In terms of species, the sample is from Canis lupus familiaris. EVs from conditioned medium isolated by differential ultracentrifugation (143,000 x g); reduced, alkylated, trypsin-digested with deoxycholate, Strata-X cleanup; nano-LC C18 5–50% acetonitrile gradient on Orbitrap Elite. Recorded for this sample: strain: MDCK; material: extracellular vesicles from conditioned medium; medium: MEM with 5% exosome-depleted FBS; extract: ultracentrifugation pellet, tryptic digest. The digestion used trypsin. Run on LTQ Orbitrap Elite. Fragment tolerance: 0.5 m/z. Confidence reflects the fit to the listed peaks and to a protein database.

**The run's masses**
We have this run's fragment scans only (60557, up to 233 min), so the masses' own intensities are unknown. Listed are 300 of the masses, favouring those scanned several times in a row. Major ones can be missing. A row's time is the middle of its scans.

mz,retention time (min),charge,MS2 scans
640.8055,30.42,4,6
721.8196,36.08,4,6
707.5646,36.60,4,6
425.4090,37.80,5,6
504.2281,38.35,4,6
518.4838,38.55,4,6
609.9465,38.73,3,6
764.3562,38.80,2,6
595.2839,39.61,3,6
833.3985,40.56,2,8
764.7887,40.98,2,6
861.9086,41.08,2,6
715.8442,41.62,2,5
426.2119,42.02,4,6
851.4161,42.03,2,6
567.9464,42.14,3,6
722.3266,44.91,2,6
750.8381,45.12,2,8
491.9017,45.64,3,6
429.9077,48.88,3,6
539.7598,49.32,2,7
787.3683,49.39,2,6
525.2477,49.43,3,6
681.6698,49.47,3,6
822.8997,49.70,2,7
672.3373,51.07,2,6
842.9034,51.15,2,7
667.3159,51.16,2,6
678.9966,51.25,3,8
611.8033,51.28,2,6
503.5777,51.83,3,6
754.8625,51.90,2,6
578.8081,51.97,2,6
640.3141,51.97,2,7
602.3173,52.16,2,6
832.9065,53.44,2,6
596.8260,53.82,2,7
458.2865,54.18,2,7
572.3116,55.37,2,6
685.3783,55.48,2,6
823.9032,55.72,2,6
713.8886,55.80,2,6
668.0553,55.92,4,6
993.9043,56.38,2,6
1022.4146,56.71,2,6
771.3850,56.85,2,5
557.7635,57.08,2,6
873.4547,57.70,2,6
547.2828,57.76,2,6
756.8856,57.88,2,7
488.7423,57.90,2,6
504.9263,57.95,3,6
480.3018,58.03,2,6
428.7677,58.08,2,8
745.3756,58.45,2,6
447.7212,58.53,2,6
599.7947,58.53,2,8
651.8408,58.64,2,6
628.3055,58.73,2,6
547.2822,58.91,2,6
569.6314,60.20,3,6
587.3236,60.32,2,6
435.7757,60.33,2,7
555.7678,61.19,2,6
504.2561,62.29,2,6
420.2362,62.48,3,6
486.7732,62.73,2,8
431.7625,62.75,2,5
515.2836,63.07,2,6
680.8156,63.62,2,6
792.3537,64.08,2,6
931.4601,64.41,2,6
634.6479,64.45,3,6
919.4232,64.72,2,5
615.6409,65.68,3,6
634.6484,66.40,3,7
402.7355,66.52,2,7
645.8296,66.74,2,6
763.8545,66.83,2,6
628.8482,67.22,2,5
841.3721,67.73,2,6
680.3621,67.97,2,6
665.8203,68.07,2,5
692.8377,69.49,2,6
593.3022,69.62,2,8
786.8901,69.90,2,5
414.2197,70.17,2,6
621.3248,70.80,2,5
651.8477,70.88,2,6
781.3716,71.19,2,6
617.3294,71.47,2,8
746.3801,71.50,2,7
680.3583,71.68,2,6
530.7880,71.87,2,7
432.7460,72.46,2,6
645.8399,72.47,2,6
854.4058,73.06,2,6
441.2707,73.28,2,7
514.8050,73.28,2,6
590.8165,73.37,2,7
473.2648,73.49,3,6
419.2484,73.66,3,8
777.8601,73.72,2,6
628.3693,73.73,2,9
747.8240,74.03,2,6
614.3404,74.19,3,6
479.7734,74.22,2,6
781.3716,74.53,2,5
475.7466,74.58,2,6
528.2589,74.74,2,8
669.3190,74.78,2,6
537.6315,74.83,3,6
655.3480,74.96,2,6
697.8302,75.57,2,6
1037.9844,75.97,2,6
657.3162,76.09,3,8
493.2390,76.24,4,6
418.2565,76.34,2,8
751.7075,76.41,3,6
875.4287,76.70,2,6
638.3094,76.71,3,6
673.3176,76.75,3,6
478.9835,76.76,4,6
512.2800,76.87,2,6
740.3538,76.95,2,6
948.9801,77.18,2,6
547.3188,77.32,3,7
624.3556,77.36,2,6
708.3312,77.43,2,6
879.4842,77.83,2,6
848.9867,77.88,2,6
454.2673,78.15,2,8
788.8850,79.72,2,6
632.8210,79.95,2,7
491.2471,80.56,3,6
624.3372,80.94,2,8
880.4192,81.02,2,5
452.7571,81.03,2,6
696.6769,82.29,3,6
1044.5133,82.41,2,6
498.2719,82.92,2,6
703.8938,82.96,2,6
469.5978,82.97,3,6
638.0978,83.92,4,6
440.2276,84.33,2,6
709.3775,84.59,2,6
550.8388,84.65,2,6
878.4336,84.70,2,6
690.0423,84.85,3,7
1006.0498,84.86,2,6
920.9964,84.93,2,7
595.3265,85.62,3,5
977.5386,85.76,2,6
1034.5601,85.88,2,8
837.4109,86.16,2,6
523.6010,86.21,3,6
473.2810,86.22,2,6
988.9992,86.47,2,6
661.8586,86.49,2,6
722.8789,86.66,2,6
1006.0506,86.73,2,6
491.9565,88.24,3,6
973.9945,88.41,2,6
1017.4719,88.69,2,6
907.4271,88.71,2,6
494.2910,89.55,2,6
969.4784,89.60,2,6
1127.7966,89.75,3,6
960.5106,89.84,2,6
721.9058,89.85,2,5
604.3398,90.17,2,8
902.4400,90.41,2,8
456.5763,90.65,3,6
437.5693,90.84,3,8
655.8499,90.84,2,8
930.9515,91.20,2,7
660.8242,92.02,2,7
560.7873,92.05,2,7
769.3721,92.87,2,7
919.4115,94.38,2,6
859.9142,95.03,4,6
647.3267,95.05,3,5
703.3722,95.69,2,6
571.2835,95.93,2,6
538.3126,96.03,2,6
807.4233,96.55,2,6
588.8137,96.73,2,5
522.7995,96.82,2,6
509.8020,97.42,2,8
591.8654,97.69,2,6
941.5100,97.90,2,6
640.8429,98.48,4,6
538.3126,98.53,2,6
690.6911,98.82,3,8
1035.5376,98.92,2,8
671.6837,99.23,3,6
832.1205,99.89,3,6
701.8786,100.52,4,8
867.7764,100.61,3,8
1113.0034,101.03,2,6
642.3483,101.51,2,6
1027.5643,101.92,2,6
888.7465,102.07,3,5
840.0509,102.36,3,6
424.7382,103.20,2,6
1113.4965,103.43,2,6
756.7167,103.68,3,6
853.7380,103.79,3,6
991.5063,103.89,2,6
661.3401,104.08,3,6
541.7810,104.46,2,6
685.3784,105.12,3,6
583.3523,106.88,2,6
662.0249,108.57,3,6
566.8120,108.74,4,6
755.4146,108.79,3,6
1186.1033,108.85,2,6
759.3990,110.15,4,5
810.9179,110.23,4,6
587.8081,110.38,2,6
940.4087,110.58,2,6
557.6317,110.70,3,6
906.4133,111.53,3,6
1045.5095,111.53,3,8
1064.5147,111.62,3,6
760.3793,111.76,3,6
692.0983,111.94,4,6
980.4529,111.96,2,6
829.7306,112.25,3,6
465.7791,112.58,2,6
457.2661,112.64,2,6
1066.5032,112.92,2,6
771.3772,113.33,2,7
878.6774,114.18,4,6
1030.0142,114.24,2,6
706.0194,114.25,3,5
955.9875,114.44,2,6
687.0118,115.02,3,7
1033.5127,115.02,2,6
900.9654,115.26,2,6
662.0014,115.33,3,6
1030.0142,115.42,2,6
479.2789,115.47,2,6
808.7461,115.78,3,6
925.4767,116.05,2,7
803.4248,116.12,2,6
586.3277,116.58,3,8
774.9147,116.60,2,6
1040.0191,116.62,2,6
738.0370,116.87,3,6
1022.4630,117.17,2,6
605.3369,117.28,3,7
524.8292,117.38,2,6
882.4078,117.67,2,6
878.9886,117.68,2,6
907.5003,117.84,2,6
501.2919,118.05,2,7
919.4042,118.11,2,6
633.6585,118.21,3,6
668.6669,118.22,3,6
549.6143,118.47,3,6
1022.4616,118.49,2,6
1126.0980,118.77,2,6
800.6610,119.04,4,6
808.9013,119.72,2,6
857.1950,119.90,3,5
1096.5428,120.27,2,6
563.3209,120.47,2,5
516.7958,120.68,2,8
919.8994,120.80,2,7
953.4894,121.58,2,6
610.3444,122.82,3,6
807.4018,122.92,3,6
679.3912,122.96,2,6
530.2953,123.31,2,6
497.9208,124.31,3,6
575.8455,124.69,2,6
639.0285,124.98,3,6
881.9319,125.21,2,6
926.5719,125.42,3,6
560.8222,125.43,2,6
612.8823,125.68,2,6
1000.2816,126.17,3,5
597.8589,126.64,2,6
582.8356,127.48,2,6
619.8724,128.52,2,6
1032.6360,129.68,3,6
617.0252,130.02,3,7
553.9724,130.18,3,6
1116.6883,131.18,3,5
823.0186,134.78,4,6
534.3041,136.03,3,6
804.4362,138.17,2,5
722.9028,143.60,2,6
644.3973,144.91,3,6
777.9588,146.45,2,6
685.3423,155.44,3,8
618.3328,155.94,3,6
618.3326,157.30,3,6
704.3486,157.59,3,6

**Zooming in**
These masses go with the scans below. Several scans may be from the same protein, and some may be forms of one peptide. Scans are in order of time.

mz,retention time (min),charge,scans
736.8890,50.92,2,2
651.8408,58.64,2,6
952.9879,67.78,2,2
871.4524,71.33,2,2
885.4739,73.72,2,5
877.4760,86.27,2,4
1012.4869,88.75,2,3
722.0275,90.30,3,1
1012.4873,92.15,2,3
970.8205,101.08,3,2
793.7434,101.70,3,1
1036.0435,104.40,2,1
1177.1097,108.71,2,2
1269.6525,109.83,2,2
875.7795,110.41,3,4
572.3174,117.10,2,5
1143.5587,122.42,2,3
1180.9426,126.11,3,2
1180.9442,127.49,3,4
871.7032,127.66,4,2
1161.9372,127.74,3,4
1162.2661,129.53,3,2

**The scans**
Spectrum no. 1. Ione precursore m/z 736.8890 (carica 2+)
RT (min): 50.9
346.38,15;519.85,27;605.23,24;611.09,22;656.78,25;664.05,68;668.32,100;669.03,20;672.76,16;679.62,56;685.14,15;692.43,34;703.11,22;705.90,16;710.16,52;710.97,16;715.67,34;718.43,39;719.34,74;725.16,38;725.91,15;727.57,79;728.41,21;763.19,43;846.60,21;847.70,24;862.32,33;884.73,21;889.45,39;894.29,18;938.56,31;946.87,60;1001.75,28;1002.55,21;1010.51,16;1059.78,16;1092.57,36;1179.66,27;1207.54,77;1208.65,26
First choice: HKDSTGHVGFIFK
Match probability: 0.99
Matched peaks: y12^2+ = 668.32 | p-H2O^2+ = 727.57 | y11 = 1207.54 | b12^2+ = 664.05 | y6 = 710.16 | b7 = 763.19 | y10 = 1092.57 | b8 = 862.32 | b11 = 1179.66 | y11 isotope = 1208.65 | y5 = 611.09 | y6 isotope = 710.97

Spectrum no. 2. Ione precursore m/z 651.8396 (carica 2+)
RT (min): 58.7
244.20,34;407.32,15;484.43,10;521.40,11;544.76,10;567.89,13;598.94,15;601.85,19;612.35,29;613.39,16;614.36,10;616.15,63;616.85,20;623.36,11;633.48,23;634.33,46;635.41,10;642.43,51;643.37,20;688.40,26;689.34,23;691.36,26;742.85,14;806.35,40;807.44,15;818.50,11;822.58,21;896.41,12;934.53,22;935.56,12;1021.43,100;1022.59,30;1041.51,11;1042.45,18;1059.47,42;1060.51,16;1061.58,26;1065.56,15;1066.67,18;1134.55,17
First choice: APISQDGNLYPK
Match probability: 0.99
Matched peaks: y9 = 1021.43 | y11^2+ = 616.15 | p-H2O^2+ = 642.43 | y5 = 634.33 | b10 = 1059.47 | y7 = 806.35 | y2 = 244.20 | y9 isotope = 1022.59 | b6 = 612.35 | y6 = 691.36 | y8 = 934.53 | b10-NH3 = 1042.45 | y10 = 1134.55 | b6 isotope = 613.39 | b10 isotope = 1060.51 | y7 isotope = 807.44 | y3 = 407.32 | y10^2+ = 567.89 | y8 isotope = 935.56 | b9 = 896.41 | b10-H2O = 1041.51 | y5 isotope = 635.41

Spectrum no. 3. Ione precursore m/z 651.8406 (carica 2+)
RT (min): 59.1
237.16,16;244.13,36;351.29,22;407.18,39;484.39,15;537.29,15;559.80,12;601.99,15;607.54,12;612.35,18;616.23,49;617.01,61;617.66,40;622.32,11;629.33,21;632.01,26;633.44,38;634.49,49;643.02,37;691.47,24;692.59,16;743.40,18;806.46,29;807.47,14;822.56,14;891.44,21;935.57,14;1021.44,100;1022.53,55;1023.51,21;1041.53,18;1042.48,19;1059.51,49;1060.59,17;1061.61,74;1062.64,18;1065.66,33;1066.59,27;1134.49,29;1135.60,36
The same precursor as scan 2 and at about the same time. Recurring here: that scan's b10, y2, y3, y5, y6, y7, y9 and y10.
First choice: APISQDGNLYPK
Match probability: 0.99
Matched peaks: y9 = 1021.44 | y9 isotope = 1022.53 | b10 = 1059.51 | y5 = 634.49 | y5-H2O or y11^2+ = 616.23 | y3 = 407.18 | p-H2O^2+ = 643.02 | y2 = 244.13 | y10 = 1134.49 | y7 = 806.46 | y6 = 691.47 | b4-H2O = 351.29 | b10-NH3 = 1042.48 | b6 = 612.35 | b10-H2O = 1041.53 | b10 isotope = 1060.59 | y7 isotope = 807.47 | y11-H2O^2+ = 607.54

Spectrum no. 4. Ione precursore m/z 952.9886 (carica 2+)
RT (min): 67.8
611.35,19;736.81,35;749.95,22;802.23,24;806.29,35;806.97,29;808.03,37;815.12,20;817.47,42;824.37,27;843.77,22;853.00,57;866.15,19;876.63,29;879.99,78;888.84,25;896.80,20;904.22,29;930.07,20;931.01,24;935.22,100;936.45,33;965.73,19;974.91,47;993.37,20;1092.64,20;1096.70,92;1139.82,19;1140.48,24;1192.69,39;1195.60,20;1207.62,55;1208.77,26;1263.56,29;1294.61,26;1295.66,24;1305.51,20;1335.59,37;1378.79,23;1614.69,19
Relative to scan 1, the neutral mass is about 432.20 Da heavier. Recurring here: that scan's y5, y10 and y11. Moved by the same mass, divided by the ion's charge: that scan's b7 to 1195.60 (b11 here), b8 to 1294.61 (b12 here), b12^2+ to 879.99 (b16^2+ here).
First choice: TVTMHKDSTGHVGFIFK
Match probability: 0.99
Matched peaks: b16^2+ = 879.99 | y15^2+ = 853.00 | y11 = 1207.62 | y12 = 1335.59 | y13^2+ = 736.81 | b15^2+ = 806.29 | y8 = 904.22 | y11 isotope = 1208.77 | b12 = 1294.61 | b12 isotope = 1295.66 | y14^2+ = 802.23 | b14^2+ = 749.95 | b11 = 1195.60 | y10 = 1092.64 | y5 = 611.35

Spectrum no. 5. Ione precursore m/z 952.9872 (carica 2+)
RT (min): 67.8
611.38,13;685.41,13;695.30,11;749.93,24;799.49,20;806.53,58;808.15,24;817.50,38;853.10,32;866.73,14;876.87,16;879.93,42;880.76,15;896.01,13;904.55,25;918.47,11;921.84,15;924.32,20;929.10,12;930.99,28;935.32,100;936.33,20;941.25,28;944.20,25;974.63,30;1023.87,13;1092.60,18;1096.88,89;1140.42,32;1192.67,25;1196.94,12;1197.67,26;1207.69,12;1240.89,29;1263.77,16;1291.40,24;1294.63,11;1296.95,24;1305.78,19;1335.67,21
Same precursor as scan 4 and at about the same time. Recurring here: scan 4's b15^2+, b16^2+, y5, y8, y10, y11, y12 and y15^2+.
First choice: TVTMHKDSTGHVGFIFK
Match probability: 0.99
Matched peaks: b15^2+ = 806.53 | b16^2+ = 879.93 | y15^2+ = 853.10 | p-H2O^2+ = 944.20 | y8 = 904.55 | y12 = 1335.67 | y10 = 1092.60 | y5 = 611.38 | y11 = 1207.69 | b12 = 1294.63

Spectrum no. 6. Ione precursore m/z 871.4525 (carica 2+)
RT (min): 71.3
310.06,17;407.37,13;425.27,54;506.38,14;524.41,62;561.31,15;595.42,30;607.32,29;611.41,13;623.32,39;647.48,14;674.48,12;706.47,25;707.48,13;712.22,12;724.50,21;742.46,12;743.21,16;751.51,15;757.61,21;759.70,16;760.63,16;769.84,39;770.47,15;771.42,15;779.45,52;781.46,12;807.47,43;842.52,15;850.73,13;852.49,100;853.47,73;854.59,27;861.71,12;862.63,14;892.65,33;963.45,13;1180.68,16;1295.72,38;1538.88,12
First choice: (-17.03)-QGIREVILC(+57.02)KDQDGK
Match probability: 0.90
Matched peaks: b7 = 779.45 | b13^2+ = 769.84 | b11 = 1295.72 | b8 = 892.65 | b10 = 1180.68 | a7 = 751.51 | p-H2O^2+ = 862.63 | y8 = 963.45 | b13 = 1538.88

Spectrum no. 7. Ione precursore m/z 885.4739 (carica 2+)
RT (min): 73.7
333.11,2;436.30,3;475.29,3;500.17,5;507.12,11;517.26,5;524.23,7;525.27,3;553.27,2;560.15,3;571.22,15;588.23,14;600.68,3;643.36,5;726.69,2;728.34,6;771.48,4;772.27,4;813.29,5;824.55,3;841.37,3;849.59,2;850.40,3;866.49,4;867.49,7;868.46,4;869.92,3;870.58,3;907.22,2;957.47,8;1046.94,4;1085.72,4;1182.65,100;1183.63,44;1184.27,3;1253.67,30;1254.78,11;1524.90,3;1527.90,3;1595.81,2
First choice: ANM(+15.99)ALAPGASVQGQLVAR
Match probability: 0.99
Matched peaks: y12 = 1182.65 | y12 isotope = 1183.63 | y13 = 1253.67 | b6-NH3 = 571.22 | b6 = 588.23 | y13 isotope = 1254.78 | y9 = 957.47 | y6 = 643.36 | b9 = 813.29 | b5-NH3 = 500.17 | b5 = 517.26 | y7 = 771.48 | y11 = 1085.72 | b16 = 1524.90 | a6 = 560.15 | y8 = 870.58 | b17 = 1595.81 | b3 = 333.11

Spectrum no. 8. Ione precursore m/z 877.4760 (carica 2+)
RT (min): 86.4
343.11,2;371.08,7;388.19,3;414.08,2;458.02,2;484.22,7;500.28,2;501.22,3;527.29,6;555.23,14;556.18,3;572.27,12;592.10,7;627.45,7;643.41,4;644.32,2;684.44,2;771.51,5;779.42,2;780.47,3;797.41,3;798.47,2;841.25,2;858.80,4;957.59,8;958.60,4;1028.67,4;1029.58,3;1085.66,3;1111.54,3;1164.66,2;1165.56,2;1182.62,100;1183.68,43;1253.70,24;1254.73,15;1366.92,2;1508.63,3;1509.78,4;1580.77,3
Relative to scan 7, the neutral mass is about 16.00 Da lighter. Shared peaks include scan 7's y6, y7, y9, y11, y12 and y13. Shifted by that mass: scan 7's b5 to 501.22, b6 to 572.27, b9 to 797.41.
First choice: ANMALAPGASVQGQLVAR
Match probability: 0.99
Matched peaks: y12 = 1182.62 | y12 isotope = 1183.68 | y13 = 1253.70 | y13 isotope = 1254.73 | b6-NH3 = 555.23 | b6 = 572.27 | y9 = 957.59 | b5-NH3 = 484.22 | y12^2+ = 592.10 | b4-NH3 = 371.08 | y13^2+ = 627.45 | y7 = 771.51 | y10 = 1028.67 | y6 = 643.41 | y9 isotope = 958.60 | y10 isotope = 1029.58 | b9 = 797.41 | y11 = 1085.66 | b6-NH3 isotope = 556.18 | b9-NH3 = 780.47 | b5 = 501.22 | b12 = 1111.54 | b4 = 388.19 | y12-H2O = 1164.66 | b9-H2O = 779.42 | b9 isotope = 798.47

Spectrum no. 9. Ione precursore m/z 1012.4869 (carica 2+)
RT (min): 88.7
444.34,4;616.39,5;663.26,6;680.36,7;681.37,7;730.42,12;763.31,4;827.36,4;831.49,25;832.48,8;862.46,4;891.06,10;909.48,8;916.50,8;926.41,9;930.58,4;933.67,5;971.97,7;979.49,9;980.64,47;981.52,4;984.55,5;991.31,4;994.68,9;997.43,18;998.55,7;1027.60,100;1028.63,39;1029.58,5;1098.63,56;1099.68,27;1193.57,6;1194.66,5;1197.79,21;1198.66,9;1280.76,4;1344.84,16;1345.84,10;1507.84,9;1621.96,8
First choice: PSSMNYM(+15.99)VAPVTGNDVGIR
Match probability: 0.99
Matched peaks: y10 = 1027.60 | y11 = 1098.63 | y10 isotope = 1028.63 | y11 isotope = 1099.68 | y8 = 831.49 | y12 = 1197.79 | b9 = 997.43 | y13 = 1344.84 | y7 = 730.42 | y13 isotope = 1345.84 | y14 = 1507.84 | b8 = 926.41 | y12 isotope = 1198.66 | b9-H2O = 979.49 | y8 isotope = 832.48 | b8-NH3 = 909.48 | y15 = 1621.96 | b6 = 680.36 | b9 isotope = 998.55 | b11 = 1193.57 | b6-NH3 = 663.26 | b11 isotope = 1194.66 | y4 = 444.34 | b7 = 827.36 | y9 = 930.58

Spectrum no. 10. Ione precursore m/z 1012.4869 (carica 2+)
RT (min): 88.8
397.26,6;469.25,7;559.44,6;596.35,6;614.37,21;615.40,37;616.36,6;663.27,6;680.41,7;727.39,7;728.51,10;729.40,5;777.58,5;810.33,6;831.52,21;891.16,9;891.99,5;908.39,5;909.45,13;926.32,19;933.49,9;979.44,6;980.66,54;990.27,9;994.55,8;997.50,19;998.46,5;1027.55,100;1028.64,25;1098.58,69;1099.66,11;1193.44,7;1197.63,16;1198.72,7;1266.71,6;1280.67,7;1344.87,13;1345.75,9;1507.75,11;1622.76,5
The same precursor as scan 9 and at about the same time. Recurring here: that scan's b9, b11, y8, y10, y11, y12, y13 and y14.
First choice: PSSMNYM(+15.99)VAPVTGNDVGIR
Match probability: 0.90
Matched peaks: y10 = 1027.55 | y11 = 1098.58 | y10 isotope = 1028.64 | y8 = 831.52 | b9 = 997.50 | b8 = 926.32 | y12 = 1197.63 | b8-NH3 = 909.45 | y13 = 1344.87 | y14 = 1507.75 | y11 isotope = 1099.66 | y13 isotope = 1345.75 | b11 = 1193.44 | b6 = 680.41 | y12 isotope = 1198.72 | b9-H2O = 979.44 | b6-NH3 = 663.27 | a12 = 1266.71 | y5 = 559.44 | b7-NH3 = 810.33 | b8-H2O = 908.39 | b9 isotope = 998.46

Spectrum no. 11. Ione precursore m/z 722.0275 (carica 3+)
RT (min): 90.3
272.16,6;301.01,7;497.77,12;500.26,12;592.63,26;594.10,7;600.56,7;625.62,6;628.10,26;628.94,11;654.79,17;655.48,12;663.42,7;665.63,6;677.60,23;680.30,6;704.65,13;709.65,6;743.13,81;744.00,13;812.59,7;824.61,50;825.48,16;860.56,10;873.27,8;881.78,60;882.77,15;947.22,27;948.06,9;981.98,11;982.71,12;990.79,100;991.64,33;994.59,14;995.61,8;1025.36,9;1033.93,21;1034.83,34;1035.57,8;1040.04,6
First choice: PSSMNYMVAPVTGNDVGIRR
Match probability: 0.99
Matched peaks: y18^2+ = 990.79 | y14^2+ = 743.13 | y16^2+ = 881.78 | y15^2+ = 824.61 | y17^2+ = 947.22 | y11^2+ = 592.63 | y12^2+ = 628.10 | y13^2+ = 677.60 | y19^2+ = 1033.93 | b5-NH3 = 500.26 | y5^2+ = 301.01 | y5 = 600.56 | b6-NH3 = 663.42 | b6 = 680.30 | b3 = 272.16

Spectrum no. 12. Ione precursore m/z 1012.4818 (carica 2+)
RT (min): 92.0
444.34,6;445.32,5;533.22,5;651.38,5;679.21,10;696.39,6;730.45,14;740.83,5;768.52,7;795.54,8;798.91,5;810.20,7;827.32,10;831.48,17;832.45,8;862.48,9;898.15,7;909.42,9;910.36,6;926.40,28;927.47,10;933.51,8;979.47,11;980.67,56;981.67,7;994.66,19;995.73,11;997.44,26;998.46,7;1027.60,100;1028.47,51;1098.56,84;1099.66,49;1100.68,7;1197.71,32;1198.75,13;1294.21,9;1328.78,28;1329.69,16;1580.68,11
Same precursor as scan 9, but 3 min later. A modification may sit on another residue here, which would move the fragments between the two sites. Shared peaks include that scan's b8, b9, y4, y7, y8, y10, y11 and y12.
First choice: PSSM(+15.99)NYMVAPVTGNDVGIR
Match probability: 0.60
Other possibilities: P(+15.99)SSMNYMVAPVTGNDVGIR (confidence 0.30)
Same sequence; the site is what is uncertain.
Matched peaks under the best match: y10 = 1027.60 | y11 = 1098.56 | y10 isotope = 1028.47 | y11 isotope = 1099.66 | y12 = 1197.71 | b8 = 926.40 | y13 = 1328.78 | b9 = 997.44 | y8 = 831.48 | y13 isotope = 1329.69 | y7 = 730.45 | y12 isotope = 1198.75 | b9-H2O = 979.47 | b15 = 1580.68 | b6-NH3 = 679.21 | b7 = 827.32 | b8 isotope = 927.47 | b8-NH3 = 909.42 | y8 isotope = 832.45 | b7-NH3 = 810.20 | b9 isotope = 998.46 | b6 = 696.39 | y4 = 444.34 | b8-NH3 isotope = 910.36 | b5 = 533.22

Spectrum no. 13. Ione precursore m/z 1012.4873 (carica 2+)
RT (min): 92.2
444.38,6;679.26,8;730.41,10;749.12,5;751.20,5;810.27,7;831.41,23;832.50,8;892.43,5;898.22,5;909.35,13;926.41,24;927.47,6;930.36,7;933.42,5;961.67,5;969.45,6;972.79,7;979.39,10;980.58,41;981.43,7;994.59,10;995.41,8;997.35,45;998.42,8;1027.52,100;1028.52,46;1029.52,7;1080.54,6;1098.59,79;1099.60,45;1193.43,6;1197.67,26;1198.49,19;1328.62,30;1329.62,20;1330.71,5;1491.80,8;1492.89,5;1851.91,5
The same precursor as scan 9, but 3 min later. A modification may sit on another residue here, which would move the fragments between the two sites. The peaks in common include scan 9's b11, y4, y7, y8, y9, y10, y11 and y12.
First choice: PSSM(+15.99)NYMVAPVTGNDVGIR
Match probability: 0.70
Other possibilities: P(+15.99)SSMNYMVAPVTGNDVGIR (confidence 0.30)
Same sequence; the site is what is uncertain.
Matched peaks under the best match: y10 = 1027.52 | y11 = 1098.59 | y10 isotope = 1028.52 | y11 isotope = 1099.60 | b9 = 997.35 | y13 = 1328.62 | y12 = 1197.67 | b8 = 926.41 | y8 = 831.41 | y13 isotope = 1329.62 | y12 isotope = 1198.49 | b8-NH3 = 909.35 | b9-H2O = 979.39 | y7 = 730.41 | b9 isotope = 998.42 | b6-NH3 = 679.26 | y14 = 1491.80 | y8 isotope = 832.50 | b7-NH3 = 810.27 | y9 = 930.36 | b8 isotope = 927.47 | y11-H2O = 1080.54 | a9 = 969.45 | b11 = 1193.43 | y4 = 444.38 | y14 isotope = 1492.89

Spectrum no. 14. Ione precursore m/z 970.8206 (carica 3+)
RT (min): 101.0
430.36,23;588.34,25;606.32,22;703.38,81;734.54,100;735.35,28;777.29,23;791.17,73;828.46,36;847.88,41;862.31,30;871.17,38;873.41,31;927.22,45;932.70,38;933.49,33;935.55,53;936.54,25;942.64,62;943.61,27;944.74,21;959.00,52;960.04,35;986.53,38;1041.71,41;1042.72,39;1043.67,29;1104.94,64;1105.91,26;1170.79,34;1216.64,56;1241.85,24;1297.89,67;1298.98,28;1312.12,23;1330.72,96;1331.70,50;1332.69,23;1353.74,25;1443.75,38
First choice: DSSAARN(+0.98)GLLTEHNIC(+57.02)EVNGQNVIGLK
Match probability: 0.95
Matched peaks: b14^2+ = 734.54 | y12 = 1330.72 | b7 = 703.38 | b15^2+ = 791.17 | b24^2+ = 1297.89 | y20^2+ = 1104.94 | y9 = 942.64 | b12 = 1216.64 | b17^2+ = 935.55 | y12 isotope = 1331.70 | y10 = 1041.71 | y15^2+ = 847.88 | b16^2+ = 871.17 | y26^3+ = 932.70 | b10 = 986.53 | y13 = 1443.75 | y8 = 828.46 | y11 = 1170.79 | b9 = 873.41 | y9 isotope = 943.61 | b13 = 1353.74 | b6 = 588.34 | y4 = 430.36

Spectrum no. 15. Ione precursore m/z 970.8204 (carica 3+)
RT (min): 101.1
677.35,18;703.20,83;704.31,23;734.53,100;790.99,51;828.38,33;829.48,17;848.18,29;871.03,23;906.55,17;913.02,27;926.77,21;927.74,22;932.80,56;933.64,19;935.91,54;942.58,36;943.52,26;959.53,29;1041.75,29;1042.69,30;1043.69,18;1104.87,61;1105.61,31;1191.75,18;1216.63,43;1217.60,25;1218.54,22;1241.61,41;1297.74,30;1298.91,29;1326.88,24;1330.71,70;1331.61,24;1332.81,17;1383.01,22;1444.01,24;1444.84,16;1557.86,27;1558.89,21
The same precursor as scan 14 and at about the same time. Recurring here: scan 14's y8, y9, y10, y12, y13, y15^2+, y20^2+ and y26^3+.
First choice: DSSAARN(+0.98)GLLTEHNIC(+57.02)EVNGQNVIGLK
Match probability: 0.80
Matched peaks: b14^2+ = 734.53 | b7 = 703.20 | y12 = 1330.71 | y20^2+ = 1104.87 | y26^3+ = 932.80 | b17^2+ = 935.91 | b15^2+ = 790.99 | b12 = 1216.63 | y9 = 942.58 | y8 = 828.38 | b24^2+ = 1297.74 | y15^2+ = 848.18 | y10 = 1041.75 | y14 = 1557.86 | y9 isotope = 943.52 | b12 isotope = 1217.60 | y12 isotope = 1331.61 | y13 = 1444.01 | b7 isotope = 704.31 | b16^2+ = 871.03 | b26^2+ = 1383.01 | y14 isotope = 1558.89 | b22^2+ = 1191.75 | b13^2+ = 677.35 | y8 isotope = 829.48 | y13 isotope = 1444.84

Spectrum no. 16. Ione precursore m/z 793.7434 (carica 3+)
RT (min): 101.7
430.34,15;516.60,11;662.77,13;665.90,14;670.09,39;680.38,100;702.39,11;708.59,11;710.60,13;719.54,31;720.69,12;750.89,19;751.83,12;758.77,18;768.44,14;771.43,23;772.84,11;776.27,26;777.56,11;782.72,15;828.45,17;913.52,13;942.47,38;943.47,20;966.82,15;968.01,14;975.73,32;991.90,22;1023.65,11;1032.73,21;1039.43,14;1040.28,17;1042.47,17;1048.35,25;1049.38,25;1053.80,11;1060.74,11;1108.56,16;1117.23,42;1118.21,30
First choice: NGLLTEH(+57.02)NIC(+57.02)EVNGQNVIGLK
Match probability: 0.45
Other possibilities: NGLLTE(+57.02)HNIC(+57.02)EVNGQNVIGLK (confidence 0.15); (+57.02)-NGLLTEHNIC(+57.02)EVNGQNVIGLK (confidence 0.05)
Same sequence; the site is what is uncertain.
Matched peaks under the best match: b20^2+ = 1117.23 | b11^2+ = 670.09 | y9 = 942.47 | b17^2+ = 975.73 | b12^2+ = 719.54 | b13^2+ = 776.27 | b9 = 1049.38 | y7 = 771.43 | y9 isotope = 943.47 | y8 = 828.45 | y4 = 430.34 | y12^2+ = 665.90 | b19^2+ = 1060.74

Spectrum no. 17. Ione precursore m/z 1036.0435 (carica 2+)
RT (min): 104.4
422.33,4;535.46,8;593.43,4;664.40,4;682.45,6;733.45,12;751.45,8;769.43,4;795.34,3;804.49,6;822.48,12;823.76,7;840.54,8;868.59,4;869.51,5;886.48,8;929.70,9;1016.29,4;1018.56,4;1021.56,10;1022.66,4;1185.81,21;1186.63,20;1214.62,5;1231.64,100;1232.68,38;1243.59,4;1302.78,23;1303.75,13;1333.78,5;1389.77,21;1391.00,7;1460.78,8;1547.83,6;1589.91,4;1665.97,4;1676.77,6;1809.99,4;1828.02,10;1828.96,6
First choice: PAILSEASAPISQDGNLYPK
Match probability: 0.90
Matched peaks: y11 = 1231.64 | y11 isotope = 1232.68 | y12 = 1302.78 | y13 = 1389.77 | y12 isotope = 1303.75 | b9-H2O = 822.48 | y9 = 1021.56 | b18 = 1828.02 | y14 = 1460.78 | y17-H2O^2+ = 886.48 | b9 = 840.54 | b8-H2O = 751.45 | b7 = 682.45 | b18 isotope = 1828.96 | y16 = 1676.77 | y11-NH3 = 1214.62 | y15 = 1589.91 | b8 = 769.43 | b7-H2O = 664.40 | b6-H2O = 593.43 | b18-H2O = 1809.99 | y15^2+ = 795.34

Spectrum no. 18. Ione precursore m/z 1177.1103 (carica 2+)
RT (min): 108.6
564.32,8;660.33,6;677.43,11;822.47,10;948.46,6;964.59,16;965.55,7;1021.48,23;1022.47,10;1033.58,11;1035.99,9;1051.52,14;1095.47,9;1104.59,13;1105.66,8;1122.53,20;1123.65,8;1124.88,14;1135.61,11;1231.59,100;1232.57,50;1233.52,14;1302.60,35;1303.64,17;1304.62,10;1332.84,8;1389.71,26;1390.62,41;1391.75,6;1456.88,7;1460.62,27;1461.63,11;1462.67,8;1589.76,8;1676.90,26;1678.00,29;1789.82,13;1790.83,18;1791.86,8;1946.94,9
Compared with scan 17, the neutral mass is about 282.13 Da heavier. Recurring here: scan 17's y9, y11, y12, y13, y14, y15 and y16. Moved by the same mass: scan 17's b7 to 964.59 (b10 here), b8 to 1051.52 (b11 here), b9 to 1122.53 (b12 here).
First choice: PANPAILSEASAPISQDGNLYPK
Match probability: 0.90
Matched peaks: y11 = 1231.59 | y11 isotope = 1232.57 | y12 = 1302.60 | y16 isotope = 1678.00 | y14 = 1460.62 | y16 = 1676.90 | y13 = 1389.71 | y9 = 1021.48 | b12 = 1122.53 | y12 isotope = 1303.64 | b10 = 964.59 | b11 = 1051.52 | b12-H2O = 1104.59 | y17 = 1789.82 | y14 isotope = 1461.63 | b11-H2O = 1033.58 | b7 = 677.43 | y9 isotope = 1022.47 | b20 = 1946.94 | y20^2+ = 1035.99 | b6 = 564.32 | y15 = 1589.76 | b12 isotope = 1123.65 | b14 = 1332.84 | b10 isotope = 965.55 | b7-NH3 = 660.33

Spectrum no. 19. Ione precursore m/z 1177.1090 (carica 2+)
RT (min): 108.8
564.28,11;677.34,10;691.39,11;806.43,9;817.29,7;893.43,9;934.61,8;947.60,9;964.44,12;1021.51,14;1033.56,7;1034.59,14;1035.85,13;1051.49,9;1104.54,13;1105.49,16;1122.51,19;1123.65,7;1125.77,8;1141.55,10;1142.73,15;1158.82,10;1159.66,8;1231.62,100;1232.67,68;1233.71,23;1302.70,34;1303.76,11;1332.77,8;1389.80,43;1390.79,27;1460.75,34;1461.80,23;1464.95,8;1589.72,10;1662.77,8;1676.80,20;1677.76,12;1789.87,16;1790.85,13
Same precursor as scan 18 and at about the same time. Recurring here: that scan's y9, y11, y12, y13, y14, y15, y16 and y17.
First choice: PANPAILSEASAPISQDGNLYPK
Match probability: 0.99
Matched peaks: y11 = 1231.62 | y11 isotope = 1232.67 | y13 = 1389.80 | y14 = 1460.75 | y12 = 1302.70 | y13 isotope = 1390.79 | y14 isotope = 1461.80 | y16 = 1676.80 | b12 = 1122.51 | y17 = 1789.87 | b12-NH3 = 1105.49 | y9 = 1021.51 | b11-NH3 = 1034.59 | b12-H2O = 1104.54 | y17 isotope = 1790.85 | y16 isotope = 1677.76 | b10 = 964.44 | y6 = 691.39 | y12 isotope = 1303.76 | b6 = 564.28 | b7 = 677.34 | y15 = 1589.72 | b10-NH3 = 947.60 | b9 = 893.43 | y7 = 806.43 | b11 = 1051.49 | b17 = 1662.77 | b14 = 1332.77 | y8 = 934.61 | b12 isotope = 1123.65 | b11-H2O = 1033.56

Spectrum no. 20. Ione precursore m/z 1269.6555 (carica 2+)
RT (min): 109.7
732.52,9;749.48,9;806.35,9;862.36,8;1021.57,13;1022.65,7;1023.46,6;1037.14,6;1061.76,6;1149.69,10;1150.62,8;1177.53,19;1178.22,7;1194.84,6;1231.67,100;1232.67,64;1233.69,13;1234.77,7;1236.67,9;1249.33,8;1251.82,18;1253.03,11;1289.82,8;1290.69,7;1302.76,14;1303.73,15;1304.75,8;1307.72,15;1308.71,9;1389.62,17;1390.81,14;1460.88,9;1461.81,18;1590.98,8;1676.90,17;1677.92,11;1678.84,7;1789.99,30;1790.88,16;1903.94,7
Compared with scan 18, this peptide measures about 185.09 Da heavier. Recurring here: that scan's y9, y11, y12, y13, y14, y16 and y17. Moved by the same mass: that scan's b6 to 749.48 (b8 here), b7 to 862.36 (b9 here), b10 to 1149.69 (b12 here), b11 to 1236.67 (b13 here), b12 to 1307.72 (b14 here).
First choice: ANPANPAILSEASAPISQDGNLYPK
Match probability: 0.90
Matched peaks: y11 = 1231.67 | y11 isotope = 1232.67 | y17 = 1789.99 | y13 = 1389.62 | y16 = 1676.90 | y17 isotope = 1790.88 | b14 = 1307.72 | y12 = 1302.76 | y13 isotope = 1390.81 | y9 = 1021.57 | y16 isotope = 1677.92 | b12 = 1149.69 | y14 = 1460.88 | b8-NH3 = 732.52 | b14 isotope = 1308.71 | b8 = 749.48 | b13 = 1236.67 | y7 = 806.35 | b12 isotope = 1150.62 | b14-H2O = 1289.82 | b9 = 862.36 | y9 isotope = 1022.65 | b11-NH3 = 1061.76

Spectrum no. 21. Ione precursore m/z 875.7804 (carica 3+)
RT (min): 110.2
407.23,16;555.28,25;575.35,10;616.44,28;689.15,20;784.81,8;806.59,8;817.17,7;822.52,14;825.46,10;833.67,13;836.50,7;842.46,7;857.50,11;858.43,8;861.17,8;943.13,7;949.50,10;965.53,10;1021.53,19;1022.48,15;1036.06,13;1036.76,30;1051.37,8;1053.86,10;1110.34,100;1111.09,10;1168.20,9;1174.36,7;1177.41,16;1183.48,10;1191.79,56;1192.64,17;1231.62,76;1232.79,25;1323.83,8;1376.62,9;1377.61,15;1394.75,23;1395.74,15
Relative to scan 20, this peptide measures about 87.02 Da heavier. Shared peaks include scan 20's y7, y9 and y11. Moved by the same mass: scan 20's b8 to 836.50 (b9 here), b9 to 949.50 (b10 here), b13 to 1323.83 (b14 here), b14 to 1394.75 (b15 here).
First choice: SANPANPAILSEASAPISQDGNLYPK
Match probability: 0.90
Matched peaks: b23^2+ = 1110.34 | y11 = 1231.62 | b24^2+ = 1191.79 | y11^2+ or y5-H2O = 616.44 | y11 isotope = 1232.79 | b6 = 555.28 | b15 = 1394.75 | y9 = 1021.53 | y3 = 407.23 | y23^2+ = 1177.41 | y9 isotope = 1022.48 | b15 isotope = 1395.74 | y20^2+ = 1036.06 | b10 = 949.50 | b22^2+ = 1053.86 | y23-H2O^2+ = 1168.20 | y7 = 806.59 | b14 = 1323.83 | y18-H2O^2+ = 943.13 | b9 = 836.50

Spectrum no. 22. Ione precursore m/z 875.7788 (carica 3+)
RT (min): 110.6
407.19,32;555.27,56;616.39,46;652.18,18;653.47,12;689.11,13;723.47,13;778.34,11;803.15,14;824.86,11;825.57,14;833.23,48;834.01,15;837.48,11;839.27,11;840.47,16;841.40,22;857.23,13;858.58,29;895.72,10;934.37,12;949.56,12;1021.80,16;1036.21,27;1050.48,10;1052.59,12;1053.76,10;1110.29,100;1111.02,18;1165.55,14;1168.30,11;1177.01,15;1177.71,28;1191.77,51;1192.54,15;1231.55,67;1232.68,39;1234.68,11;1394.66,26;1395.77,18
Same precursor as scan 21 and at about the same time. Shared peaks include scan 21's b10, b15, b23^2+, b24^2+, y3, y11, y20^2+ and y23^2+.
First choice: SANPANPAILSEASAPISQDGNLYPK
Match probability: 0.90
Matched peaks: b23^2+ = 1110.29 | y11 = 1231.55 | b6 = 555.27 | b24^2+ = 1191.77 | y11^2+ or y5-H2O = 616.39 | y11 isotope = 1232.68 | y3 = 407.19 | y20^2+ = 1036.21 | b15 = 1394.66 | b15 isotope = 1395.77 | b7 = 652.18 | y23^2+ = 1177.01 | b12 = 1165.55 | b17^2+ = 803.15 | y8 = 934.37 | b10 = 949.56 | b14-H2O^2+ = 653.47 | y16^2+ = 839.27 | b18-H2O^2+ = 837.48 | y23-H2O^2+ = 1168.30 | y17^2+ = 895.72

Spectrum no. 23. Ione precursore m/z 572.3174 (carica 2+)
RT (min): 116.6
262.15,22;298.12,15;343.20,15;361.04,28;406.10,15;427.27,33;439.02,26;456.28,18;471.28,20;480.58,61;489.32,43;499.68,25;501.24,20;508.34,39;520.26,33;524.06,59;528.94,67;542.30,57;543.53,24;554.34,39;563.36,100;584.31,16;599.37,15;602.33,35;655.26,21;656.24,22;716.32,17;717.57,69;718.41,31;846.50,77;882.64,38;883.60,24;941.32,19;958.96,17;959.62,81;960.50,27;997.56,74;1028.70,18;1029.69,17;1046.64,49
First choice: PSLEDLKVDK
Match probability: 0.99
Matched peaks: p-H2O^2+ = 563.36 | y8 = 959.62 | y7 = 846.50 | b9 = 997.56 | y6 = 717.57 | y8^2+ = 480.58 | y9^2+ = 524.06 | b5 = 542.30 | y9 = 1046.64 | y4 = 489.32 | b8 = 882.64 | y5 = 602.33 | b4 = 427.27 | y6 isotope = 718.41 | y8 isotope = 960.50 | b8 isotope = 883.60 | y2 = 262.15 | b6 = 655.26 | y4-H2O or y8-H2O^2+ = 471.28 | y9-H2O = 1028.70 | y3-H2O = 343.20 | b3 = 298.12

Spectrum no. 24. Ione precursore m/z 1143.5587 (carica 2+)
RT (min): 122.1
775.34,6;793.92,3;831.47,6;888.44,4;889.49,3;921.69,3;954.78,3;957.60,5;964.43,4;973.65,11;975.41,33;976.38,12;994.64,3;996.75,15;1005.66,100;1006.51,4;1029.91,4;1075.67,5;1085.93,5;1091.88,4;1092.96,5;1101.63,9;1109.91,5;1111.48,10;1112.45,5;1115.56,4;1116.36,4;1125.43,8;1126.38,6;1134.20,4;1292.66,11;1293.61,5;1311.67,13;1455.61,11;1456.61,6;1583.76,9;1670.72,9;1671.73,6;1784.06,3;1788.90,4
First choice: LYPELSQYM(+15.99)GLSLNDEEIR
Match probability: 0.99
Matched peaks: y17^2+ = 1005.66 | y8 = 975.41 | y17-H2O^2+ = 996.75 | b11 = 1311.67 | y8 isotope = 976.38 | y11 = 1292.66 | y12 = 1455.61 | y13 = 1583.76 | y14 = 1670.72 | b7 = 831.47 | y6 = 775.34 | y14 isotope = 1671.73 | y12 isotope = 1456.61 | y7 = 888.44

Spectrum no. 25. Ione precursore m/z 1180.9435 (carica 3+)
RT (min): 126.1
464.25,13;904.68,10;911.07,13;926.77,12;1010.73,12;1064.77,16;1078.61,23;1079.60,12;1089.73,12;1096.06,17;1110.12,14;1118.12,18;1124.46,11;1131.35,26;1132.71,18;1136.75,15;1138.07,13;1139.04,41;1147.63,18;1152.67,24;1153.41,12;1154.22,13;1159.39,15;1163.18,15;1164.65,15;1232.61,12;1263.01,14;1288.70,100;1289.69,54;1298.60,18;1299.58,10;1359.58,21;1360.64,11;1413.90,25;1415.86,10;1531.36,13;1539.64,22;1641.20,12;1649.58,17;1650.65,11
First choice: VLQAQTAFSANPANPAILSEASAPISQD(+57.02)GNLYPK
Match probability: 0.20
Other possibilities: VLQAQTAFSANPANPAILSEASAPISQDGNLYPK(+57.02) (confidence 0.10)
Same sequence; the site is what is uncertain.
Matched peaks under the best match: y11 = 1288.70 | y11 isotope = 1289.69 | b14 = 1413.90 | y9 = 1078.61 | y12 = 1359.58 | y25^2+ = 1298.60 | b23-H2O^2+ = 1118.12 | b32^2+ = 1649.58 | y20^2+ = 1064.77 | y24^2+ = 1263.01 | y9 isotope = 1079.60 | b25^2+ = 1232.61 | y12 isotope = 1360.64 | b18^2+ = 904.68

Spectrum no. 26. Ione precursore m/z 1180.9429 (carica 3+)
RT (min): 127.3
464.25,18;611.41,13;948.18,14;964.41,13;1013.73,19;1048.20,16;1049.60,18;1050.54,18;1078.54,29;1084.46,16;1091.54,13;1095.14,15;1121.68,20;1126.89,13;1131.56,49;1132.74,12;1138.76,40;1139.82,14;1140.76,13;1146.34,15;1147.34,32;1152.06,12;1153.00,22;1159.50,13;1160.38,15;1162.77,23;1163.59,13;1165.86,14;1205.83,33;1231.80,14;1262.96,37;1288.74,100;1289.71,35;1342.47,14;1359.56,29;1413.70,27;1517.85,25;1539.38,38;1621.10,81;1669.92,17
First choice: VLQAQTAFSANPANPAILSEASAPISQDGNLYPK(+57.02)
Match probability: 0.30
Matched peaks: y11 = 1288.74 | b32^2+ = 1621.10 | b11 = 1131.56 | b31^2+ = 1539.38 | y24^2+ = 1262.96 | y11 isotope = 1289.71 | y23^2+ = 1205.83 | y9 = 1078.54 | y12 = 1359.56 | b14 = 1413.70 | y14 = 1517.85 | y21^2+ = 1121.68 | y3 = 464.25 | b21^2+ = 1048.20 | b19^2+ = 948.18 | b23^2+ = 1126.89 | b22^2+ = 1091.54 | b11 isotope = 1132.74

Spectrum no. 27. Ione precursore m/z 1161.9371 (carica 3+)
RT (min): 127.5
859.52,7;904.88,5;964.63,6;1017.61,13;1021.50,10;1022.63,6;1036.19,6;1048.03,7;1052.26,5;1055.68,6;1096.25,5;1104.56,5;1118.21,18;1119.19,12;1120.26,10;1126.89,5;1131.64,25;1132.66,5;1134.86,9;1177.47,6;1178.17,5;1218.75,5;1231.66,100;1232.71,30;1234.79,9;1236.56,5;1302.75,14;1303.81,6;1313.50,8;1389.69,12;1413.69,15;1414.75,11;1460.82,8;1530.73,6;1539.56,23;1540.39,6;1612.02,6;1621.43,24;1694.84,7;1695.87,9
Compared with scan 21, the neutral mass is about 858.47 Da heavier. The peaks in common include that scan's y9, y11 and y20^2+. Shifted by that mass, divided by the ion's charge: scan 21's b6 to 1413.69 (b14 here), b9 to 1694.84 (b17 here), b23^2+ to 1539.56 (b31^2+ here).
First choice: VLQAQTAFSANPANPAILSEASAPISQDGNLYPK
Match probability: 0.90
Matched peaks: y11 = 1231.66 | y11 isotope = 1232.71 | b11 = 1131.64 | b31^2+ = 1539.56 | b23-H2O^2+ = 1118.21 | b14 = 1413.69 | y12 = 1302.75 | b10 = 1017.61 | y13 = 1389.69 | b14 isotope = 1414.75 | y9 = 1021.50 | b17 isotope = 1695.87 | y26^2+ = 1313.50 | y14 = 1460.82 | b17 = 1694.84 | b8 = 859.52 | b21^2+ = 1048.03 | y20^2+ = 1036.19 | b32-H2O^2+ = 1612.02 | y9 isotope = 1022.63 | y12 isotope = 1303.81 | b11 isotope = 1132.66

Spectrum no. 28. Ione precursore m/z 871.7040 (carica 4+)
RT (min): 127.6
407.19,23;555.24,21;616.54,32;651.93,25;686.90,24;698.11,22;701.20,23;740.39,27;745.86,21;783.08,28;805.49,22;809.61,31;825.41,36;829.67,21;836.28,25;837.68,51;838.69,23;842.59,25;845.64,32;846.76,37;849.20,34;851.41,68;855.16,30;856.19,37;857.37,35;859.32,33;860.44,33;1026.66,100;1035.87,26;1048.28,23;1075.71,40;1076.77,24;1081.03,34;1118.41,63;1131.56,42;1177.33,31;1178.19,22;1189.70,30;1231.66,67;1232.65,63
The same neutral mass as scan 27, in a different charge state and at about the same time. The peaks in common include that scan's b8, b11, b21^2+, y11 and y20^2+.
First choice: VLQAQTAFSANPANPAILSEASAPISQDGNLYPK
Match probability: 0.60
Matched peaks: y11 = 1231.66 | y11 isotope = 1232.65 | b11 = 1131.56 | b8 = 859.32 | y23^2+ = 1177.33 | y20^2+ = 1035.87 | y12^2+ = 651.93 | y3 = 407.19 | b21^2+ = 1048.28

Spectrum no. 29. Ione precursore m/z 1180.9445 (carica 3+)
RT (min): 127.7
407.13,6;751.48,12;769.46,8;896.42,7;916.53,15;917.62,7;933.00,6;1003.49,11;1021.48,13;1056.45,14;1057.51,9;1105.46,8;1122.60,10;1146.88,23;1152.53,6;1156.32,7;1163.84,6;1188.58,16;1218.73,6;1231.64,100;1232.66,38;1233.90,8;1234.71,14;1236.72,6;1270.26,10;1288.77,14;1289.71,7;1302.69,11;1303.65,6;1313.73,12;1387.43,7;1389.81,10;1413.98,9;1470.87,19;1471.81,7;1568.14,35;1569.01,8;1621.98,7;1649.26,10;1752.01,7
First choice: (+57.02)-VLQAQTAFSANPANPAILSEASAPISQDGNLYPK
Match probability: 0.35
Matched peaks: y11 = 1231.64 | y11 isotope = 1232.66 | b31^2+ = 1568.14 | b23-H2O^2+ = 1146.88 | b14 = 1470.87 | b11 = 1188.58 | b8 = 916.53 | y9 = 1021.48 | b7-H2O = 751.48 | b9 or y9-H2O = 1003.49 | y12 = 1302.69 | y13 = 1389.81 | b32^2+ = 1649.26 | b7 = 769.46 | b14 isotope = 1471.81 | b17 = 1752.01 | b8 isotope = 917.62 | y12 isotope = 1303.65 | b18^2+ = 933.00 | y3 = 407.13

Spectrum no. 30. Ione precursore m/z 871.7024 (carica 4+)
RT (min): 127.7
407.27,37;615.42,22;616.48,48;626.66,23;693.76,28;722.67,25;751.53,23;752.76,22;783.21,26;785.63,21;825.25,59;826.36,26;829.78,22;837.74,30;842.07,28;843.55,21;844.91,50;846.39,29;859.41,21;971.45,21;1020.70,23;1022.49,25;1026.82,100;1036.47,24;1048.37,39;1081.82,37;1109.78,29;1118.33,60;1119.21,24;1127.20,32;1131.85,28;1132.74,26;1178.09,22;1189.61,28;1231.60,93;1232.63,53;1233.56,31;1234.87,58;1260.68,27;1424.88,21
The same neutral mass as scan 27, at another charge and at about the same time. Shared peaks include scan 27's b8, b11, b21^2+, y11 and y20^2+.
First choice: VLQAQTAFSANPANPAILSEASAPISQDGNLYPK
Match probability: 0.60
Matched peaks: y11 = 1231.60 | b23-H2O^2+ = 1118.33 | y11 isotope = 1232.63 | y11^2+ or y5-H2O = 616.48 | b21^2+ = 1048.37 | y3 = 407.27 | b23^2+ = 1127.20 | b11 = 1131.85 | y25-H2O^2+ = 1260.68 | y20^2+ = 1036.47 | b8 = 859.41

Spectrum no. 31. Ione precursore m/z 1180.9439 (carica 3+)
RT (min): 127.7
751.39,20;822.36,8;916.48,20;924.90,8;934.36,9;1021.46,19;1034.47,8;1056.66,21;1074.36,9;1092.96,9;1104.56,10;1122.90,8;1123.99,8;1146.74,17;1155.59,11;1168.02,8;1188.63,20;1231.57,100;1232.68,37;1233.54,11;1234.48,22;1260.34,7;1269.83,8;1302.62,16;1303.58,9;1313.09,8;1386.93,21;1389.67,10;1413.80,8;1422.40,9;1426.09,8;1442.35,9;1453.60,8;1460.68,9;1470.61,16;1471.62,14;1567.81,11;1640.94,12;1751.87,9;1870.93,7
First choice: (+57.02)-VLQAQTAFSANPANPAILSEASAPISQDGNLYPK
Match probability: 0.30
Matched peaks: y11 = 1231.57 | y11 isotope = 1232.68 | y24^2+ = 1234.48 | y27^2+ = 1386.93 | b11 = 1188.63 | b8 = 916.48 | b7-H2O = 751.39 | y9 = 1021.46 | b23-H2O^2+ = 1146.74 | b14 = 1470.61 | y12 = 1302.62 | b14 isotope = 1471.62 | b23^2+ = 1155.59 | b15 or b31^2+ = 1567.81 | y13 = 1389.67 | y21^2+ = 1092.96 | y12 isotope = 1303.58 | b17 = 1751.87 | y8 = 934.36 | y28^2+ = 1422.40 | y14 = 1460.68 | y26^2+ = 1313.09 | y25^2+ = 1269.83 | y23-H2O^2+ = 1168.02 | b28^2+ = 1426.09 | b14-NH3 = 1453.60

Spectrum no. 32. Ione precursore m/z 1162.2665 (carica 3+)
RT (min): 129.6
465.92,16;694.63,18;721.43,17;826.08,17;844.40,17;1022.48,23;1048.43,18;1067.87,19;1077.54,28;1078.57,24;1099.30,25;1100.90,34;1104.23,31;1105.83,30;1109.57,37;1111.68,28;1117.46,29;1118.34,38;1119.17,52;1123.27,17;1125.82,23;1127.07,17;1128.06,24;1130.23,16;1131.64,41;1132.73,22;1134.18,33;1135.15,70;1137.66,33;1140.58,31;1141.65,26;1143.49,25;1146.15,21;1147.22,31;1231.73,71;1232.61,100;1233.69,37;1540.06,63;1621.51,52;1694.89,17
First choice: VLQAQTAFSANPANPAILSEASAPISQDGN(+0.98)LYPK
Match probability: 0.35
Other possibilities: VLQAQTAFSANPANPAILSEASAPISQ(+0.98)DGNLYPK (confidence 0.10)
Same sequence; the site is what is uncertain.
Matched peaks under the best match: y11 = 1232.61 | b31^2+ = 1540.06 | b32^2+ = 1621.51 | b11 = 1131.64 | b23-H2O^2+ = 1118.34 | y11 isotope = 1233.69 | y10-H2O = 1117.46 | y9 = 1022.48 | b11 isotope = 1132.73 | b21^2+ = 1048.43 | b23^2+ = 1127.07 | b17 = 1694.89

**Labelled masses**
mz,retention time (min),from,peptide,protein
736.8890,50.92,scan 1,HKDSTGHVGFIFK,Syndecan binding protein (A0A8C0NXG4)
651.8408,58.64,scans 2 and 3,APISQDGNLYPK,Syndecan binding protein (A0A8C0NXG4)
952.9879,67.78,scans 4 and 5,TVTMHKDSTGHVGFIFK,Syndecan binding protein (A0A8C0NXG4)
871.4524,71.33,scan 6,(-17.03)-QGIREVILC(+57.02)KDQDGK,Syndecan binding protein (A0A8C0NXG4)
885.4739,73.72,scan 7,ANM(+15.99)ALAPGASVQGQLVAR,Syndecan binding protein (A0A8C0NXG4)
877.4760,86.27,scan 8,ANMALAPGASVQGQLVAR,Syndecan binding protein (A0A8C0NXG4)
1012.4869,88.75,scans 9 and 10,PSSMNYM(+15.99)VAPVTGNDVGIR,Syndecan binding protein (A0A8C0NXG4)
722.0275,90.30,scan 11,PSSMNYMVAPVTGNDVGIRR,Syndecan binding protein (A0A8C0NXG4)
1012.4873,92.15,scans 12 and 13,PSSM(+15.99)NYMVAPVTGNDVGIR (site uncertain),Syndecan binding protein (A0A8C0NXG4)
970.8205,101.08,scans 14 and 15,DSSAARN(+0.98)GLLTEHNIC(+57.02)EVNGQNVIGLK,Syndecan binding protein (A0A8C0NXG4)
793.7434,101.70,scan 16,NGLLTEH(+57.02)NIC(+57.02)EVNGQNVIGLK (only a guess),"Syndecan binding protein (A0A8C0NXG4), if the peptide is right"
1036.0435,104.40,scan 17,PAILSEASAPISQDGNLYPK,Syndecan binding protein (A0A8C0NXG4)
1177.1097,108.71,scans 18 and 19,PANPAILSEASAPISQDGNLYPK,Syndecan binding protein (A0A8C0NXG4)
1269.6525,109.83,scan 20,ANPANPAILSEASAPISQDGNLYPK,Syndecan binding protein (A0A8C0NXG4)
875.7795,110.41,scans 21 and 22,SANPANPAILSEASAPISQDGNLYPK,Syndecan binding protein (A0A8C0NXG4)
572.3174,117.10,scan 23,PSLEDLKVDK,Syndecan binding protein (A0A8C0NXG4)
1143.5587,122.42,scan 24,LYPELSQYM(+15.99)GLSLNDEEIR,Syndecan binding protein (A0A8C0NXG4)
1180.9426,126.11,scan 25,VLQAQTAFSANPANPAILSEASAPISQD(+57.02)GNLYPK (only a guess),"Syndecan binding protein (A0A8C0NXG4), if the peptide is right"
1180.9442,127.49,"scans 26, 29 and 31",(+57.02)-VLQAQTAFSANPANPAILSEASAPISQDGNLYPK (only a guess),"Syndecan binding protein (A0A8C0NXG4), if the peptide is right"
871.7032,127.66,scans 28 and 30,VLQAQTAFSANPANPAILSEASAPISQDGNLYPK (uncertain),"Syndecan binding protein (A0A8C0NXG4), if the peptide is right"
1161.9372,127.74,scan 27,VLQAQTAFSANPANPAILSEASAPISQDGNLYPK,Syndecan binding protein (A0A8C0NXG4)
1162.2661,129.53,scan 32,VLQAQTAFSANPANPAILSEASAPISQDGN(+0.98)LYPK (only a guess),"Syndecan binding protein (A0A8C0NXG4), if the peptide is right"

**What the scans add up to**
- Scans 1, 2, 3, 4, 5, 6, 7, 8, 9, 10, 11, 12, 13, 14, 17, 18, 19, 20, 21, 22, 23, 24 and 27: 15 peptides of Syndecan binding protein (LOC119877302, A0A8C0NXG4). These scans cover residues 5-105, 110-124, 198-214 and 224-250 of its 298 residues. Scans 15, 16, 25, 26, 28, 29, 30, 31 and 32 may belong here too.